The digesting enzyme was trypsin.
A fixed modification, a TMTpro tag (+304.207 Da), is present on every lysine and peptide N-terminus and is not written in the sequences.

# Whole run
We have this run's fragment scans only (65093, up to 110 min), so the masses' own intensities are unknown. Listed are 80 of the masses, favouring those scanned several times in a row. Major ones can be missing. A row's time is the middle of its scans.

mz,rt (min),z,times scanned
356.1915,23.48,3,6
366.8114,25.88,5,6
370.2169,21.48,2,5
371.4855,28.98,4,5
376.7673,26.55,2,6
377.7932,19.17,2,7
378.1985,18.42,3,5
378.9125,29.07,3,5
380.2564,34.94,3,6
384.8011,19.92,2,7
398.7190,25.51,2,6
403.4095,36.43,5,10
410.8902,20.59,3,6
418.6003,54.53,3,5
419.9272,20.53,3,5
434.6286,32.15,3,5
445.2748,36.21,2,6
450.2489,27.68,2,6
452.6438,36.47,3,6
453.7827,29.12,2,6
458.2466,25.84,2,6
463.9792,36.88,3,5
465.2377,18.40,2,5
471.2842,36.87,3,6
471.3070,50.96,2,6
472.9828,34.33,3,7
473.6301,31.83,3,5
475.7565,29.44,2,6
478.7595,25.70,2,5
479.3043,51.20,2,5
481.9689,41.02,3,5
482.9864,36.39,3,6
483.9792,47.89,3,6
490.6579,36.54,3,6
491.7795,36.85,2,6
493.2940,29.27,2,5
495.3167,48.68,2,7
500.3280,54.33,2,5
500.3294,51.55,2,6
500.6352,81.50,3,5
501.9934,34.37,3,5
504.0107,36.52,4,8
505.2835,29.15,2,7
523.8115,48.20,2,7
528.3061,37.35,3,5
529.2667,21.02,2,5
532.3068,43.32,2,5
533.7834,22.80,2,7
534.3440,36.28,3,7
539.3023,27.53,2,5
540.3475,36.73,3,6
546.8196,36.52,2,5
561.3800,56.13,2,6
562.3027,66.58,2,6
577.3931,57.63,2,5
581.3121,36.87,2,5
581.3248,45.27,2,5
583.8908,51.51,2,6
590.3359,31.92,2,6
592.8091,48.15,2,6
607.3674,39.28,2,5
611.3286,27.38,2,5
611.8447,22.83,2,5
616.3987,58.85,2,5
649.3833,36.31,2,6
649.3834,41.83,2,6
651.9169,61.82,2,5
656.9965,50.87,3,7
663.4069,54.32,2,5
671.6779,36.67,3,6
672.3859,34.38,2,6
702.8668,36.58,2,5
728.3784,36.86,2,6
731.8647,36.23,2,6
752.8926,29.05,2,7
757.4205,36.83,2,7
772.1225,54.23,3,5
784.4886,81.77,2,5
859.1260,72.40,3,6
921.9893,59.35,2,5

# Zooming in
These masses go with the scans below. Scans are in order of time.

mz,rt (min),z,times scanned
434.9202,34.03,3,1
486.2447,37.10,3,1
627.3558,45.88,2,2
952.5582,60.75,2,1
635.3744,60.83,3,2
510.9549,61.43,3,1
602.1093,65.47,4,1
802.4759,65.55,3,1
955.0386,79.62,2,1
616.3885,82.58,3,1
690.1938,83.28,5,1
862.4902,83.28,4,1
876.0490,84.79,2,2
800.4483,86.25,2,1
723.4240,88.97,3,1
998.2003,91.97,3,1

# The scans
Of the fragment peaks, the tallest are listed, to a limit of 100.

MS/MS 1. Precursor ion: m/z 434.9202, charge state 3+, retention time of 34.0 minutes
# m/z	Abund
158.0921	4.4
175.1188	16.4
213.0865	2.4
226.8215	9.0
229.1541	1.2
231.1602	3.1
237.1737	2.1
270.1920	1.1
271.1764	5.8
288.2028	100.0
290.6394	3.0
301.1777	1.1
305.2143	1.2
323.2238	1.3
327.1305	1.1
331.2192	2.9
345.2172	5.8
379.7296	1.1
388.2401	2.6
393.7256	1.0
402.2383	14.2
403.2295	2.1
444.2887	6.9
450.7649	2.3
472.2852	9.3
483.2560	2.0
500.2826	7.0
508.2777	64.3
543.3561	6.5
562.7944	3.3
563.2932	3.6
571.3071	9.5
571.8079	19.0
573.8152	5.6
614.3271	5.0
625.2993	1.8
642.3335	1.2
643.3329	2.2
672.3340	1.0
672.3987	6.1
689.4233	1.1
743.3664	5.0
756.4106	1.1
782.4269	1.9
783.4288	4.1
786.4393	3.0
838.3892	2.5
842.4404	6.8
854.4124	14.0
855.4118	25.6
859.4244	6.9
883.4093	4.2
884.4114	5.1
Peptide matches:
  RVENPDLR, very high
Interpreted peaks: [(175.1188, "y(1)"), (288.2028, "y(2)"), (403.2295, "y(3)"), (500.2826, "y(4)"), (614.3271, "y(5)"), (743.3664, "y(6)"), (842.4404, "y(7)"), (231.1602, "b(1)^2"), (689.4233, "b(3)"), (345.2172, "b(3)^2"), (402.2383, "b(4)^2"), (450.7649, "b(5)^2"), (508.2777, "b(6)^2"), (158.0921, "y(1)-NH3"), (270.1920, "y(2)-H2O"), (271.1764, "y(2)-NH3"), (483.2560, "y(4)-NH3"), (543.3561, "b(2)-NH3"), (672.3987, "b(3)-NH3"), (786.4393, "b(4)-NH3"), (393.7256, "b(4)-NH3^2"), (213.0865, "int. PD"), (327.1305, "int. NPD"), (305.2143, "intact tag")]

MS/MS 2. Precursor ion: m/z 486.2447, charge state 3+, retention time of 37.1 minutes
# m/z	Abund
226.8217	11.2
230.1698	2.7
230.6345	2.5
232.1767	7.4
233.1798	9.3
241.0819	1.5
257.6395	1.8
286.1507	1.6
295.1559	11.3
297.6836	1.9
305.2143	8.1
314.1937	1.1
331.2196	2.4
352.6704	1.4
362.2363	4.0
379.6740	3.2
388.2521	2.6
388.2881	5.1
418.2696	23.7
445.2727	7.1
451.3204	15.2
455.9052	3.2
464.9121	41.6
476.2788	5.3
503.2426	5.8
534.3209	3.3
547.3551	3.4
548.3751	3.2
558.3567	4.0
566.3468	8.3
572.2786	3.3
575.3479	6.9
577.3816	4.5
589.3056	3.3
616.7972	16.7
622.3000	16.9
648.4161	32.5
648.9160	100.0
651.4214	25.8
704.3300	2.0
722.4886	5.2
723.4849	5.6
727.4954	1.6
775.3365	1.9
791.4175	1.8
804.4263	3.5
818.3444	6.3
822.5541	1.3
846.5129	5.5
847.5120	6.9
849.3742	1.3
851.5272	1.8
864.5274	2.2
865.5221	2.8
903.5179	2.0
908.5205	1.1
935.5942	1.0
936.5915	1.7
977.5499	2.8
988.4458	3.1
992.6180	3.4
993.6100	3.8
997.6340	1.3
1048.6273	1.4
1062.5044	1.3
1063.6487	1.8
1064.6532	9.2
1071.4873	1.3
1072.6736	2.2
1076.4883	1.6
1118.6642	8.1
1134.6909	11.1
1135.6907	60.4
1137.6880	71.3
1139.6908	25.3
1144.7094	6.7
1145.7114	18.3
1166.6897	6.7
Peptide matches:
  M[+15.9949]GIMDEERR, high
Interpreted peaks: [(331.2196, "y(2)"), (230.6345, "y(3)^2"), (589.3056, "y(4)"), (295.1559, "y(4)^2"), (704.3300, "y(5)"), (352.6704, "y(5)^2"), (503.2426, "y(8)^2"), (314.1937, "y(2)-NH3"), (572.2786, "y(4)-NH3"), (286.1507, "y(4)-H2O^2"), (818.3444, "y(6)-NH3"), (988.4458, "y(8)-NH3"), (445.2727, "b(2)-CH4SO"), (558.3567, "b(3)-CH4SO"), (804.4263, "b(5)-CH4SO"), (1062.5044, "b(7)-CH4SO"), (464.9121, "precursor-CH4SO^3"), (305.2143, "intact tag")]

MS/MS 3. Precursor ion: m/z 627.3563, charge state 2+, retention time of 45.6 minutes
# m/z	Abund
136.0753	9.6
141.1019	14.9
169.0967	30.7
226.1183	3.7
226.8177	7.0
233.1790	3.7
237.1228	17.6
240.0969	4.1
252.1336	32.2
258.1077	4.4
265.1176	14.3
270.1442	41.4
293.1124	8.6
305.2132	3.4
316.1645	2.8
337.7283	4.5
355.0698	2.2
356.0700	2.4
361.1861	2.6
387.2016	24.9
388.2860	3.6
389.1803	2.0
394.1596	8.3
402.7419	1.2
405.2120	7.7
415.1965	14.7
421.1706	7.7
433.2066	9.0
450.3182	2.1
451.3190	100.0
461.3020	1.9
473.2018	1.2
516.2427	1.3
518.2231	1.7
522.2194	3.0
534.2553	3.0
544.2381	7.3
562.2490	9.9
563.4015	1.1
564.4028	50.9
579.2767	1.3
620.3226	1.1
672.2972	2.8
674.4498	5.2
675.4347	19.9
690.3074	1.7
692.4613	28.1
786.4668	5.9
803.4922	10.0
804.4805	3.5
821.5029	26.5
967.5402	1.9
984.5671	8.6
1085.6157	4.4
Peptide matches: no reliable match

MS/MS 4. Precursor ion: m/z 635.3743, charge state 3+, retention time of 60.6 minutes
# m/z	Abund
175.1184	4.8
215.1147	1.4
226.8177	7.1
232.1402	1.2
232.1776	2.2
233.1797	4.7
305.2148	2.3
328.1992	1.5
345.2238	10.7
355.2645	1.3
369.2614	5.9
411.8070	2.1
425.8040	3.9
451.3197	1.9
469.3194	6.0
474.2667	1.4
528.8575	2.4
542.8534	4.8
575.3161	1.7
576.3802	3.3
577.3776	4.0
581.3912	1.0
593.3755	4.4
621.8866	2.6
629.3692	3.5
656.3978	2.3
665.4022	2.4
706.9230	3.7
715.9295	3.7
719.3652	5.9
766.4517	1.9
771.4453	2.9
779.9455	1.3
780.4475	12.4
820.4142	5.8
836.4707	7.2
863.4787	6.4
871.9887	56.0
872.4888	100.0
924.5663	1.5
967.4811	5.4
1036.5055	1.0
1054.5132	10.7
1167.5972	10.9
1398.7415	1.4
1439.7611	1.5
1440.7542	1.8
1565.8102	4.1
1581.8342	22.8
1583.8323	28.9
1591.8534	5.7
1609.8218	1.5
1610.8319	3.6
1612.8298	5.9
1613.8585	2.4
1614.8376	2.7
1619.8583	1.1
Peptide matches:
  KLSFTGSTEIGR, very high
Interpreted peaks: [(175.1184, "y(1)"), (232.1402, "y(2)"), (345.2238, "y(3)"), (474.2667, "y(4)"), (575.3161, "y(5)"), (719.3652, "y(7)"), (820.4142, "y(8)"), (967.4811, "y(9)"), (1054.5132, "y(10)"), (1167.5972, "y(11)"), (369.2614, "b(1)^2"), (425.8040, "b(2)^2"), (469.3194, "b(3)^2"), (542.8534, "b(4)^2"), (593.3755, "b(5)^2"), (621.8866, "b(6)^2"), (665.4022, "b(7)^2"), (715.9295, "b(8)^2"), (780.4475, "b(9)^2"), (215.1147, "y(2)-NH3"), (328.1992, "y(3)-NH3"), (1036.5055, "y(10)-H2O"), (656.3978, "b(7)-H2O^2"), (706.9230, "b(8)-H2O^2"), (771.4453, "b(9)-H2O^2"), (629.3692, "precursor-H2O^3"), (305.2148, "intact tag")]

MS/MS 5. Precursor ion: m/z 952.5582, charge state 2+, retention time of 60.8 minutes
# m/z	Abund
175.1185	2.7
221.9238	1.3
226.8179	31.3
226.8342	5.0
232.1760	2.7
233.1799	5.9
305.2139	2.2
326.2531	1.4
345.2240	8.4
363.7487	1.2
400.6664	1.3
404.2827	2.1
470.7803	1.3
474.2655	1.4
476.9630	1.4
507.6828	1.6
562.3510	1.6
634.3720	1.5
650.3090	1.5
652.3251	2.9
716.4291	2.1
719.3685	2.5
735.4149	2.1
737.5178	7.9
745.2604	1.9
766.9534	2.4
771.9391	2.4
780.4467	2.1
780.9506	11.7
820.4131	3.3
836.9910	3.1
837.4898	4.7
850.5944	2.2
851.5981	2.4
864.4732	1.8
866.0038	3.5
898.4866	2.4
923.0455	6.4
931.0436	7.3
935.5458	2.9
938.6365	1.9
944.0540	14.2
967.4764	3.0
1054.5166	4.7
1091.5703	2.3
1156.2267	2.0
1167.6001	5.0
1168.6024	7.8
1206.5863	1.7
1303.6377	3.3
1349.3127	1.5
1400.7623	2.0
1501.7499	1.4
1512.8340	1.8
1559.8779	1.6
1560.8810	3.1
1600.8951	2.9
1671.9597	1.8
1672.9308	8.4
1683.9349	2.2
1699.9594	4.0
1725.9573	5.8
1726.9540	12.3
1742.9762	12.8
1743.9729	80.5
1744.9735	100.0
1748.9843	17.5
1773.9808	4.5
Same neutral mass as scan 4, at another charge and at about the same time. Recurring here: scan 4's y(1), y(3), y(4), y(7), y(8), y(9), y(10) and y(11).
Peptide matches:
  KLSFTGSTEIGR, high
Interpreted peaks: [(175.1185, "y(1)"), (345.2240, "y(3)"), (474.2655, "y(4)"), (719.3685, "y(7)"), (820.4131, "y(8)"), (967.4764, "y(9)"), (1054.5166, "y(10)"), (1167.6001, "y(11)"), (737.5178, "b(1)"), (850.5944, "b(2)"), (1559.8779, "b(9)"), (780.4467, "b(9)^2"), (836.9910, "b(10)^2"), (771.9391, "b(9)-NH3^2"), (944.0540, "precursor-NH3^2"), (305.2139, "intact tag"), (837.4898, "b(10)^2 iso1"), (851.5981, "b(2) iso1")]

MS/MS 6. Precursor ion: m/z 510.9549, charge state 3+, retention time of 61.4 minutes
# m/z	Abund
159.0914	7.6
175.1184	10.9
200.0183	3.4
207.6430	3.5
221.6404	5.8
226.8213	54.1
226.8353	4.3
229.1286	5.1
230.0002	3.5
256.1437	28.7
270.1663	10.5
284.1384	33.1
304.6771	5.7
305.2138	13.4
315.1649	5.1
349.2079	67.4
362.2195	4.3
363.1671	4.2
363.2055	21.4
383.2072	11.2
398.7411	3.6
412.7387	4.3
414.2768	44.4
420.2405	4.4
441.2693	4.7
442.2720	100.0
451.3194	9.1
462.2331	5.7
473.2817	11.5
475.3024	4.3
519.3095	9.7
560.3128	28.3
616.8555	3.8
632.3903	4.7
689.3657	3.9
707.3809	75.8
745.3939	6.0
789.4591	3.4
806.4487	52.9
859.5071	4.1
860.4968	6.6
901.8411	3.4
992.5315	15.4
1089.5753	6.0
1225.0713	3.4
Peptide matches:
  HPWVFSGAVAR, very high
Interpreted peaks: [(175.1184, "y(1)"), (473.2817, "y(5)"), (560.3128, "y(6)"), (707.3809, "y(7)"), (806.4487, "y(8)"), (992.5315, "y(9)"), (1089.5753, "y(10)"), (442.2720, "b(1)"), (221.6404, "b(1)^2"), (270.1663, "b(2)^2"), (363.2055, "b(3)^2"), (412.7387, "b(4)^2"), (229.1286, "y(2)-NH3"), (689.3657, "y(7)-H2O"), (414.2768, "a(1)"), (256.1437, "int. PW-CO"), (284.1384, "int. PW"), (315.1649, "int. SGAV"), (363.1671, "int. FSGA"), (383.2072, "int. PWV"), (159.0914, "imm W"), (305.2138, "intact tag")]

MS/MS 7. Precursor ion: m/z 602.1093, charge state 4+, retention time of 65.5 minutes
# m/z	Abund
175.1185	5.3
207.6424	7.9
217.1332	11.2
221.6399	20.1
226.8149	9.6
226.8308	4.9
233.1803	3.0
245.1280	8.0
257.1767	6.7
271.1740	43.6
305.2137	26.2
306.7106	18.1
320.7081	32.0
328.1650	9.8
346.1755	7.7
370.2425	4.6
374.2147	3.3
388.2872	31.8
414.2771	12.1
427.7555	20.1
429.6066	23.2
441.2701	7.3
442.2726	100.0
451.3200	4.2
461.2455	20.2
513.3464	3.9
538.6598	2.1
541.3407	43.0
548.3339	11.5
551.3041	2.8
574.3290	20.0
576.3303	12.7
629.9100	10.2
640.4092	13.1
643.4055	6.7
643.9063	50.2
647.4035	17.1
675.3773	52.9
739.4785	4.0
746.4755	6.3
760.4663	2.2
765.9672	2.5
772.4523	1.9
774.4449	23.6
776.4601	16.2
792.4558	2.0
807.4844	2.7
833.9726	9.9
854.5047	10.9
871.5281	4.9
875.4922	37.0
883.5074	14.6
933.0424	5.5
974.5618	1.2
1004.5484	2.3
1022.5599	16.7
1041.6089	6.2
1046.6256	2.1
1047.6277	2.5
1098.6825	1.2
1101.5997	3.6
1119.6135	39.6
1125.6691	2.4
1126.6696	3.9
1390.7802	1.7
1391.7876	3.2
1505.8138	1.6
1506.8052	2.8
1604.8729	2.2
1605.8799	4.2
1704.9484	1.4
Peptide matches:
  HVVVDKPFTVTLSQAR, very high
Interpreted peaks: [(175.1185, "y(1)"), (374.2147, "y(3)"), (461.2455, "y(4)"), (574.3290, "y(5)"), (675.3773, "y(6)"), (774.4449, "y(7)"), (875.4922, "y(8)"), (1022.5599, "y(9)"), (1119.6135, "y(10)"), (776.4601, "y(11)^2"), (833.9726, "y(12)^2"), (883.5074, "y(13)^2"), (933.0424, "y(14)^2"), (442.2726, "b(1)"), (221.6399, "b(1)^2"), (541.3407, "b(2)"), (271.1740, "b(2)^2"), (640.4092, "b(3)"), (320.7081, "b(3)^2"), (739.4785, "b(4)"), (370.2425, "b(4)^2"), (854.5047, "b(5)"), (427.7555, "b(5)^2"), (643.9063, "b(6)^2"), (429.6066, "b(6)^3"), (765.9672, "b(8)^2"), (1004.5484, "y(9)-H2O"), (1101.5997, "y(10)-H2O"), (551.3041, "y(10)-H2O^2"), (807.4844, "b(9)-H2O^2"), (414.2771, "a(1)"), (513.3464, "a(2)"), (217.1332, "int. PF-CO"), (245.1280, "int. PF"), (328.1650, "int. PFT-H2O"), (346.1755, "int. PFT"), (548.3339, "int. DK"), (647.4035, "int. VDK"), (746.4755, "int. VVDK"), (792.4558, "int. DKPF"), (305.2137, "intact tag")]

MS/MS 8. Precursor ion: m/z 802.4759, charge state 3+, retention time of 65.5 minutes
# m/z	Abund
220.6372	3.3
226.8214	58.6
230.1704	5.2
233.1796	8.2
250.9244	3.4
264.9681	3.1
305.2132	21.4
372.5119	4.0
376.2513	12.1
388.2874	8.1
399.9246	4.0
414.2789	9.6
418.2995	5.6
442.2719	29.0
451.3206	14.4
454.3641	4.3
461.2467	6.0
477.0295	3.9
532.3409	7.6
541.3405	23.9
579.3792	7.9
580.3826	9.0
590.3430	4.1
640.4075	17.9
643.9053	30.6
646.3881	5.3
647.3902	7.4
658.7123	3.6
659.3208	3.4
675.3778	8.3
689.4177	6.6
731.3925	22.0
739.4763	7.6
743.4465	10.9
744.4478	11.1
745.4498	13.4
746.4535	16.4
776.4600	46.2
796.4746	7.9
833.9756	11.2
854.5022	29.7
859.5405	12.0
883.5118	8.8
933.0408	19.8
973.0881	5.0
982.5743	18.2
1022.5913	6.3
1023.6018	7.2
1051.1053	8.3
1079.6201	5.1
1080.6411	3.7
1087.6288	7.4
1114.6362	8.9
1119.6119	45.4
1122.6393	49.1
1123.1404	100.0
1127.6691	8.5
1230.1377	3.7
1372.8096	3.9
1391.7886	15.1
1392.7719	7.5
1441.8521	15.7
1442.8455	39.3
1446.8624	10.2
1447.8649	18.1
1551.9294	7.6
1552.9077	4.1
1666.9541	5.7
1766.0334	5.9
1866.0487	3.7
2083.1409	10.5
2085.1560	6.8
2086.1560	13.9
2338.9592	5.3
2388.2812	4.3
The same neutral mass as scan 7, in a different charge state and at about the same time. Shared peaks include scan 7's b(6)^2, y(4), y(6), y(10), y(11)^2, y(12)^2, y(13)^2 and y(14)^2.
Peptide matches:
  HVVVDKPFTVTLSQAR, very high
Interpreted peaks: [(461.2467, "y(4)"), (675.3778, "y(6)"), (1119.6119, "y(10)"), (776.4600, "y(11)^2"), (1666.9541, "y(12)"), (833.9756, "y(12)^2"), (883.5118, "y(13)^2"), (933.0408, "y(14)^2"), (982.5743, "y(15)^2"), (442.2719, "b(1)"), (541.3405, "b(2)"), (640.4075, "b(3)"), (739.4763, "b(4)"), (854.5022, "b(5)"), (643.9053, "b(6)^2"), (973.0881, "b(12)^2"), (1080.6411, "b(14)^2"), (414.2789, "a(1)"), (796.4746, "precursor-H2O^3"), (305.2132, "intact tag")]

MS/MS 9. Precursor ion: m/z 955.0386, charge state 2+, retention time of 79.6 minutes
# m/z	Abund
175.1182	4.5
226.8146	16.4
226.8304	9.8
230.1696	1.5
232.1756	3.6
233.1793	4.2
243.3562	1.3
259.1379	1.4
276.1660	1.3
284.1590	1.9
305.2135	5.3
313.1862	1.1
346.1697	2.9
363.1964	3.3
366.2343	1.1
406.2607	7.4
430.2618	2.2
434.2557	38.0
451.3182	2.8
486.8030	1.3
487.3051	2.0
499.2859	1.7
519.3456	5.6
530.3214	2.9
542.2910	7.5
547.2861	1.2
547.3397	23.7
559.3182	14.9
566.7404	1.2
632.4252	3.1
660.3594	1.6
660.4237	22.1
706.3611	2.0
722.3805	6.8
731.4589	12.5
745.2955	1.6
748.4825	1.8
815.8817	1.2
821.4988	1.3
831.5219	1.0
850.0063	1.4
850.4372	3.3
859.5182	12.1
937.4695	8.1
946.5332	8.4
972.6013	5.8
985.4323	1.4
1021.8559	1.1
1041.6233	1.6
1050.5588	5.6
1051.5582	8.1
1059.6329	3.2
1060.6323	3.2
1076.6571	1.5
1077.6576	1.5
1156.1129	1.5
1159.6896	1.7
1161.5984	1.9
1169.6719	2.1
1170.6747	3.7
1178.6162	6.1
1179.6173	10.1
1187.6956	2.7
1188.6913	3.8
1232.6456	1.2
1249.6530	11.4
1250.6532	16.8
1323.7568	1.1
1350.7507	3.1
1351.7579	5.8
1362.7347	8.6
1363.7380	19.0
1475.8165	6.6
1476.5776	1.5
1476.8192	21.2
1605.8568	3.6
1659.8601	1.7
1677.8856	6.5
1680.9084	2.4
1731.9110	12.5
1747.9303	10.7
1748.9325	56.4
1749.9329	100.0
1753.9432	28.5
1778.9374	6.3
Peptide matches:
  EILAQLSQYPVSTR, very high
Interpreted peaks: [(175.1182, "y(1)"), (276.1660, "y(2)"), (363.1964, "y(3)"), (559.3182, "y(5)"), (722.3805, "y(6)"), (850.4372, "y(7)"), (937.4695, "y(8)"), (1050.5588, "y(9)"), (1178.6162, "y(10)"), (1249.6530, "y(11)"), (1362.7347, "y(12)"), (1475.8165, "y(13)"), (434.2557, "b(1)"), (547.3397, "b(2)"), (660.4237, "b(3)"), (731.4589, "b(4)"), (859.5182, "b(5)"), (972.6013, "b(6)"), (1059.6329, "b(7)"), (1187.6956, "b(8)"), (1350.7507, "b(9)"), (259.1379, "y(2)-NH3"), (346.1697, "y(3)-NH3"), (542.2910, "y(5)-NH3"), (1041.6233, "b(7)-H2O"), (1169.6719, "b(8)-H2O"), (1170.6747, "b(8)-NH3"), (406.2607, "a(1)"), (519.3456, "a(2)"), (632.4252, "a(3)"), (831.5219, "a(5)"), (1159.6896, "a(8)"), (284.1590, "int. PVS"), (313.1862, "int. LAQ"), (305.2135, "intact tag"), (1060.6323, "b(7) iso1"), (1188.6913, "b(8) iso1"), (1250.6532, "y(11) iso1")]

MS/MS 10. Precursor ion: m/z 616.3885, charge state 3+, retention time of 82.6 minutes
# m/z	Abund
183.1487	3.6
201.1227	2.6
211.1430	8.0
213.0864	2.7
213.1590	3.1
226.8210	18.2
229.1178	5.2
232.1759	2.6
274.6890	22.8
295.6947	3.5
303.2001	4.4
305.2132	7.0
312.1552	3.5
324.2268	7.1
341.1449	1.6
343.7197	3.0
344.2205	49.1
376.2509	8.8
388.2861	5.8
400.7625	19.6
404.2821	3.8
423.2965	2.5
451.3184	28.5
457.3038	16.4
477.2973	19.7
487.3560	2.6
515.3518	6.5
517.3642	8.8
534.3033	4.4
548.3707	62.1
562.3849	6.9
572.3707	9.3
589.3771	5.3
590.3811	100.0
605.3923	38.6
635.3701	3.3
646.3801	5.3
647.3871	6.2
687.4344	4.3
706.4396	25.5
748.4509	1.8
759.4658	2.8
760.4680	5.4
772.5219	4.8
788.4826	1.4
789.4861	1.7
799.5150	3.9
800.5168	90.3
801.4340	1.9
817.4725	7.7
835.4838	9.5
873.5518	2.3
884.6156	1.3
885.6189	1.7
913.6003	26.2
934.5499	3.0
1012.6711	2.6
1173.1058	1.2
Peptide matches:
  ATIPLLVETGPK, very high
Interpreted peaks: [(451.3184, "y(1)"), (548.3707, "y(2)"), (274.6890, "y(2)^2"), (605.3923, "y(3)"), (303.2001, "y(3)^2"), (706.4396, "y(4)"), (835.4838, "y(5)"), (934.5499, "y(6)"), (376.2509, "b(1)"), (477.2973, "b(2)"), (590.3811, "b(3)"), (687.4344, "b(4)"), (800.5168, "b(5)"), (913.6003, "b(6)"), (1012.6711, "b(7)"), (817.4725, "y(5)-H2O"), (572.3707, "b(3)-H2O"), (562.3849, "a(3)"), (772.5219, "a(5)"), (183.1487, "int. IP-CO"), (201.1227, "int. VE-CO"), (211.1430, "int. IP"), (213.1590, "int. LV"), (229.1178, "int. VE"), (324.2268, "int. IPL"), (423.2965, "int. PLLV"), (305.2132, "intact tag")]

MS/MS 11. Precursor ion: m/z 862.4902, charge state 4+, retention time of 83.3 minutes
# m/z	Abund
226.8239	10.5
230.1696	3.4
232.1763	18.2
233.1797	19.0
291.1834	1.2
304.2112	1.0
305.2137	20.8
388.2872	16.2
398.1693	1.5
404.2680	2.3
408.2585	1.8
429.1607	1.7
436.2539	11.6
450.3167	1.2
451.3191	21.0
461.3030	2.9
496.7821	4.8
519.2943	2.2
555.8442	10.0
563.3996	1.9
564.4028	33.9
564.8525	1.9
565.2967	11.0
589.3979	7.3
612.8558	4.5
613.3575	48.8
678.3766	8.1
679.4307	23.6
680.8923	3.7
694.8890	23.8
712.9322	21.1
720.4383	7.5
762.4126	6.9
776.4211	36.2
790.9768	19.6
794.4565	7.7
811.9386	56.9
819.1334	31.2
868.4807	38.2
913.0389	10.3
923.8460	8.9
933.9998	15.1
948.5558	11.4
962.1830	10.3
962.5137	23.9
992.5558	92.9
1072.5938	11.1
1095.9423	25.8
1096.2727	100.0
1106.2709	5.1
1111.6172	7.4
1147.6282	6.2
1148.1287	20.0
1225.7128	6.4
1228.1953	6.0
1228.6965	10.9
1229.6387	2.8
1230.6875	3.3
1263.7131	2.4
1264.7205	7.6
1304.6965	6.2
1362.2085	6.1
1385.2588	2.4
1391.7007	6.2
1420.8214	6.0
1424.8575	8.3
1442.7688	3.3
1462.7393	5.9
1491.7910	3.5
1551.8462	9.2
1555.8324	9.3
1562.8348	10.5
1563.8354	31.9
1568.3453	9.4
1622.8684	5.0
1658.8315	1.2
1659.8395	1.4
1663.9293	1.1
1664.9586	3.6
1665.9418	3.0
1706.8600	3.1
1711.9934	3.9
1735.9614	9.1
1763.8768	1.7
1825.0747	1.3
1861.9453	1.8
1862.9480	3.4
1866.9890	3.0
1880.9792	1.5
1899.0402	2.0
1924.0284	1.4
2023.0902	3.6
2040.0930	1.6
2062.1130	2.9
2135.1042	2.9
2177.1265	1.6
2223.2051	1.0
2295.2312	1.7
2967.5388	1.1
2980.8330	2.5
Peptide matches:
  MELKDYYAIMGVKPTDDLK, very high
Interpreted peaks: [(451.3191, "y(1)"), (564.4028, "y(2)"), (679.4307, "y(3)"), (794.4565, "y(4)"), (992.5558, "y(6)"), (496.7821, "y(6)^2"), (1424.8575, "y(7)"), (712.9322, "y(7)^2"), (790.9768, "y(9)^2"), (1711.9934, "y(10)"), (1825.0747, "y(11)"), (913.0389, "y(11)^2"), (948.5558, "y(12)^2"), (1111.6172, "y(14)^2"), (436.2539, "b(1)"), (565.2967, "b(2)"), (678.3766, "b(3)"), (555.8442, "b(4)^2"), (1225.7128, "b(5)"), (613.3575, "b(5)^2"), (694.8890, "b(6)^2"), (1551.8462, "b(7)"), (776.4211, "b(7)^2"), (1622.8684, "b(8)"), (811.9386, "b(8)^2"), (1735.9614, "b(9)"), (868.4807, "b(9)^2"), (1866.9890, "b(10)"), (933.9998, "b(10)^2"), (1924.0284, "b(11)"), (962.5137, "b(11)^2"), (2023.0902, "b(12)"), (1228.1953, "b(13)^2"), (819.1334, "b(13)^3"), (408.2585, "a(1)"), (398.1693, "int. YYA"), (429.1607, "int. PTDD"), (589.3979, "int. GVK"), (720.4383, "int. MGVK"), (305.2137, "intact tag"), (1228.6965, "b(13)^2 iso1")]

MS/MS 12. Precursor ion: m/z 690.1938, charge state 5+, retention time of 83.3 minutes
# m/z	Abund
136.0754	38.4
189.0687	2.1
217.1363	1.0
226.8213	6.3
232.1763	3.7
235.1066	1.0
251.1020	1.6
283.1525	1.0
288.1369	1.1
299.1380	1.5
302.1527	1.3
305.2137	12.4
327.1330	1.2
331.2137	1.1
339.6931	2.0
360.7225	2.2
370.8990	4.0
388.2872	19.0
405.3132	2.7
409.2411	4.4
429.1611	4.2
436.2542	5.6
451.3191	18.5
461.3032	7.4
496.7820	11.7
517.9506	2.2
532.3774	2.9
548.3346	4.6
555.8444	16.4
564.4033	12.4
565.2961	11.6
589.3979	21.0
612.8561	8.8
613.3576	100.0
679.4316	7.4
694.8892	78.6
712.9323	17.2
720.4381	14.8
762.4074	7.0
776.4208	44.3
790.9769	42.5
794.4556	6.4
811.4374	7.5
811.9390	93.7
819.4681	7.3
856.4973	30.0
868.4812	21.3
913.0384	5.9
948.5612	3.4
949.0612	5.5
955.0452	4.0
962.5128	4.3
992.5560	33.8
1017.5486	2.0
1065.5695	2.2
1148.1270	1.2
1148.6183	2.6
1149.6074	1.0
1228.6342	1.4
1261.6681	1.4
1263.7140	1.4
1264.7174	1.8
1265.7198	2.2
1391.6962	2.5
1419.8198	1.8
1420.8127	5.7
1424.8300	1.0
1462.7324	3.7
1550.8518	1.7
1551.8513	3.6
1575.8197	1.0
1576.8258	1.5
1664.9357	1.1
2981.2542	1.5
Same neutral mass as scan 11, at another charge and at about the same time. Shared peaks include scan 11's y(3), y(4), y(6), y(6)^2, y(7)^2, y(9)^2, y(11)^2 and y(12)^2.
Peptide matches:
  MELKDYYAIMGVKPTDDLK, very high
Interpreted peaks: [(451.3191, "y(1)"), (564.4033, "y(2)"), (679.4316, "y(3)"), (794.4556, "y(4)"), (992.5560, "y(6)"), (496.7820, "y(6)^2"), (712.9323, "y(7)^2"), (790.9769, "y(9)^2"), (856.4973, "y(10)^2"), (913.0384, "y(11)^2"), (948.5612, "y(12)^2"), (436.2542, "b(1)"), (565.2961, "b(2)"), (555.8444, "b(4)^2"), (613.3576, "b(5)^2"), (694.8892, "b(6)^2"), (776.4208, "b(7)^2"), (811.9390, "b(8)^2"), (868.4812, "b(9)^2"), (962.5128, "b(11)^2"), (331.2137, "y(3)-H2O^2"), (189.0687, "int. MG"), (235.1066, "int. YA"), (288.1369, "int. MGV"), (299.1380, "int. YY-CO"), (302.1527, "int. IMG"), (327.1330, "int. YY"), (429.1611, "int. PTDD"), (532.3774, "int. VK"), (548.3346, "int. KD"), (589.3979, "int. GVK"), (720.4381, "int. MGVK"), (136.0754, "imm Y"), (305.2137, "intact tag"), (949.0612, "y(12)^2 iso1")]

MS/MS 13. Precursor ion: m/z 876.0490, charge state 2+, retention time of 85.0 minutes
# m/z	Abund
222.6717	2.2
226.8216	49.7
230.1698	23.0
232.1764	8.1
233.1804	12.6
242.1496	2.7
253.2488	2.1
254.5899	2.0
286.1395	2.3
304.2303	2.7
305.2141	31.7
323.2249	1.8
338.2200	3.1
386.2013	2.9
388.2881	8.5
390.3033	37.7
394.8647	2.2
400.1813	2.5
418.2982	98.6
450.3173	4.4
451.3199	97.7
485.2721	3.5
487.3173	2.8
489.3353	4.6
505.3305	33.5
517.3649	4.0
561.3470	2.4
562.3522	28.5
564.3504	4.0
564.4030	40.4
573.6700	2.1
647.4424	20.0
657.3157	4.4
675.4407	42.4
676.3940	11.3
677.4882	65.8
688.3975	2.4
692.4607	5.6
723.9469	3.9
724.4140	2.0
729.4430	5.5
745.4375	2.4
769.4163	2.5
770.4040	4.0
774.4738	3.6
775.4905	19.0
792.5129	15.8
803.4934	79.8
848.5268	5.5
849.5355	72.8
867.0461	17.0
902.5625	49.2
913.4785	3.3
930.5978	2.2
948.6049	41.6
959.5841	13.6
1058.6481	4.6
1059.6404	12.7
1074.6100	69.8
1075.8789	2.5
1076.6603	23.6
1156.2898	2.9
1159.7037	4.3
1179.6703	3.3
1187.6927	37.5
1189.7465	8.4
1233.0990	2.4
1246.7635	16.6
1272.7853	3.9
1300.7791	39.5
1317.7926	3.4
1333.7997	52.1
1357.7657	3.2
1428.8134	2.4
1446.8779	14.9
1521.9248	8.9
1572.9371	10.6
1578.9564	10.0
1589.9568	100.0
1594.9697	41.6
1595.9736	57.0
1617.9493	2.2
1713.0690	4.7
Peptide matches:
  ISGLQVGDLLK, very high
Interpreted peaks: [(451.3199, "y(1)"), (564.4030, "y(2)"), (677.4882, "y(3)"), (792.5129, "y(4)"), (849.5355, "y(5)"), (948.6049, "y(6)"), (1076.6603, "y(7)"), (1189.7465, "y(8)"), (1246.7635, "y(9)"), (1333.7997, "y(10)"), (418.2982, "b(1)"), (505.3305, "b(2)"), (562.3522, "b(3)"), (675.4407, "b(4)"), (803.4934, "b(5)"), (902.5625, "b(6)"), (959.5841, "b(7)"), (1074.6100, "b(8)"), (1187.6927, "b(9)"), (1300.7791, "b(10)"), (775.4905, "y(4)-NH3"), (930.5978, "y(6)-H2O"), (1058.6481, "y(7)-H2O"), (1059.6404, "y(7)-NH3"), (487.3173, "b(2)-H2O"), (390.3033, "a(1)"), (647.4424, "a(4)"), (1159.7037, "a(9)"), (1272.7853, "a(10)"), (867.0461, "precursor-H2O^2"), (242.1496, "int. LQ"), (286.1395, "int. GDL"), (386.2013, "int. SGLQ"), (400.1813, "int. QVGD"), (305.2141, "intact tag")]

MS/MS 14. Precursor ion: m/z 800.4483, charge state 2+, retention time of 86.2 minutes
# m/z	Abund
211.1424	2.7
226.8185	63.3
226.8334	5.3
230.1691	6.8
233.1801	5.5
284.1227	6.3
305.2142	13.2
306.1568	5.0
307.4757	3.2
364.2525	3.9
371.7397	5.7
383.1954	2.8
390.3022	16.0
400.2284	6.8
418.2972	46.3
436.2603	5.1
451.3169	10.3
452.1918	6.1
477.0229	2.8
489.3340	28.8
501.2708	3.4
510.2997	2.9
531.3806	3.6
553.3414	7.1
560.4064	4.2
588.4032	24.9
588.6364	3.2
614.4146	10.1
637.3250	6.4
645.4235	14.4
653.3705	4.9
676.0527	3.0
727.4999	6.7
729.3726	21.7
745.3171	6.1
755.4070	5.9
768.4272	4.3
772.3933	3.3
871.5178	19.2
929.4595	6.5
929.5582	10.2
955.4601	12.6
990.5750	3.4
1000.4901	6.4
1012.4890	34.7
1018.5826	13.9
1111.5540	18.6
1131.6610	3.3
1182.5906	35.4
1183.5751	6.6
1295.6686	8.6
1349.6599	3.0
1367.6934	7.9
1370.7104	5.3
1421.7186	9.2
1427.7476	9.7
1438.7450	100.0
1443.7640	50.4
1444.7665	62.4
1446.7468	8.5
Peptide matches:
  LAVGPEFLYMR, very high
Interpreted peaks: [(306.1568, "y(2)"), (729.3726, "y(5)"), (955.4601, "y(7)"), (1012.4890, "y(8)"), (1111.5540, "y(9)"), (1182.5906, "y(10)"), (418.2972, "b(1)"), (489.3340, "b(2)"), (588.4032, "b(3)"), (645.4235, "b(4)"), (871.5178, "b(6)"), (1018.5826, "b(7)"), (1131.6610, "b(8)"), (452.1918, "y(3)-NH3"), (390.3022, "a(1)"), (560.4064, "a(3)"), (284.1227, "int. GPE"), (305.2142, "intact tag")]

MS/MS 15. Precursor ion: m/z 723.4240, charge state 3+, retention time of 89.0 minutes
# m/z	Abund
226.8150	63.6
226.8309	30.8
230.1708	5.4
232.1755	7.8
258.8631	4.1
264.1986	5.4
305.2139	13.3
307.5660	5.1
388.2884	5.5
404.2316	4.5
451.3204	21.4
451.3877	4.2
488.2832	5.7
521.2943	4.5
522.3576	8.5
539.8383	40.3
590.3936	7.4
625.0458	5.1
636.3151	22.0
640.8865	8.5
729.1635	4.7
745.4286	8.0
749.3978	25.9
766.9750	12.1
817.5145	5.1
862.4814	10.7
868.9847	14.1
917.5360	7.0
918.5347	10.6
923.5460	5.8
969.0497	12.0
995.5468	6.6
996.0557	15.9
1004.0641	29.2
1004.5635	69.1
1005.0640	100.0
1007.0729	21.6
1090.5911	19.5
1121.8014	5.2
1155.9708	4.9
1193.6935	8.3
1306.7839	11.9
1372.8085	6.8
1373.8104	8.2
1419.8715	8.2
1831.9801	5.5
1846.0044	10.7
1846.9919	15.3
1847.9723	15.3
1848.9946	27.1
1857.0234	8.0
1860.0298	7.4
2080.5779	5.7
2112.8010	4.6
Peptide matches:
  SEDLILDMLNIRK, very high
Interpreted peaks: [(451.3204, "y(1)"), (539.8383, "y(6)^2"), (1193.6935, "y(7)"), (1306.7839, "y(8)"), (1419.8715, "y(9)"), (766.9750, "y(10)^2"), (521.2943, "b(2)"), (636.3151, "b(3)"), (749.3978, "b(4)"), (862.4814, "b(5)"), (1090.5911, "b(7)"), (590.3936, "y(2)-NH3"), (817.5145, "y(4)-NH3"), (305.2139, "intact tag")]

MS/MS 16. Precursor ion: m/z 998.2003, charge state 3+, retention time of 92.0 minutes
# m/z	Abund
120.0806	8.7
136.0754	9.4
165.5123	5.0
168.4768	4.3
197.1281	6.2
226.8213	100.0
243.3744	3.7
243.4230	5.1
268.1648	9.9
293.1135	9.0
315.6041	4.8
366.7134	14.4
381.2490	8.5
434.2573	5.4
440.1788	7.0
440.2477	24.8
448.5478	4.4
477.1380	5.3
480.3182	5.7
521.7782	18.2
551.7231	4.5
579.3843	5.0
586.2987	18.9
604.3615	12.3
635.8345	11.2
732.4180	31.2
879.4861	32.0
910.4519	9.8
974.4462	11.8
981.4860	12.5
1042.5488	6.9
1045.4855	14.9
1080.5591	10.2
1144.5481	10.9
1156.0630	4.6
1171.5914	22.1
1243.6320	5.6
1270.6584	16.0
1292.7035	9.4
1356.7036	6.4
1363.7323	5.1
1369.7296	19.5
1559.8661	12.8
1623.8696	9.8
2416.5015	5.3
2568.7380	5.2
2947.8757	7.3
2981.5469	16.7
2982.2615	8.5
Peptide matches:
  EGLQFYEVVPVALVVAGTQM[+15.9949]ATGHR, very high
Interpreted peaks: [(974.4462, "y(9)"), (1045.4855, "y(10)"), (1144.5481, "y(11)"), (1243.6320, "y(12)"), (1356.7036, "y(13)"), (1623.8696, "y(16)"), (434.2573, "b(1)"), (604.3615, "b(3)"), (732.4180, "b(4)"), (879.4861, "b(5)"), (1042.5488, "b(6)"), (1171.5914, "b(7)"), (1270.6584, "b(8)"), (1369.7296, "b(9)"), (910.4519, "y(9)-CH4SO"), (981.4860, "y(10)-CH4SO"), (1080.5591, "y(11)-CH4SO"), (1292.7035, "y(13)-CH4SO"), (1559.8661, "y(16)-CH4SO"), (268.1648, "int. PVA"), (381.2490, "int. PVAL"), (440.1788, "int. FYE"), (480.3182, "int. PVALV"), (579.3843, "int. PVALVV"), (120.0806, "imm F"), (136.0754, "imm Y")]

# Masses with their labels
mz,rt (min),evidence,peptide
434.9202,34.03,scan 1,RVENPDLR
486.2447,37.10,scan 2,M[+15.9949]GIMDEERR
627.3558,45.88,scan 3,unlabelled
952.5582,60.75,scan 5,KLSFTGSTEIGR
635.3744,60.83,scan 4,KLSFTGSTEIGR
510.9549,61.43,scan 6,HPWVFSGAVAR
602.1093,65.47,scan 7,HVVVDKPFTVTLSQAR
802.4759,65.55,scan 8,HVVVDKPFTVTLSQAR
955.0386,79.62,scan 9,EILAQLSQYPVSTR
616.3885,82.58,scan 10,ATIPLLVETGPK
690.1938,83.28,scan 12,MELKDYYAIMGVKPTDDLK
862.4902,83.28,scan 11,MELKDYYAIMGVKPTDDLK
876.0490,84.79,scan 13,ISGLQVGDLLK
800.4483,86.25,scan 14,LAVGPEFLYMR
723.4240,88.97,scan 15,SEDLILDMLNIRK
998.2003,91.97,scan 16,EGLQFYEVVPVALVVAGTQM[+15.9949]ATGHR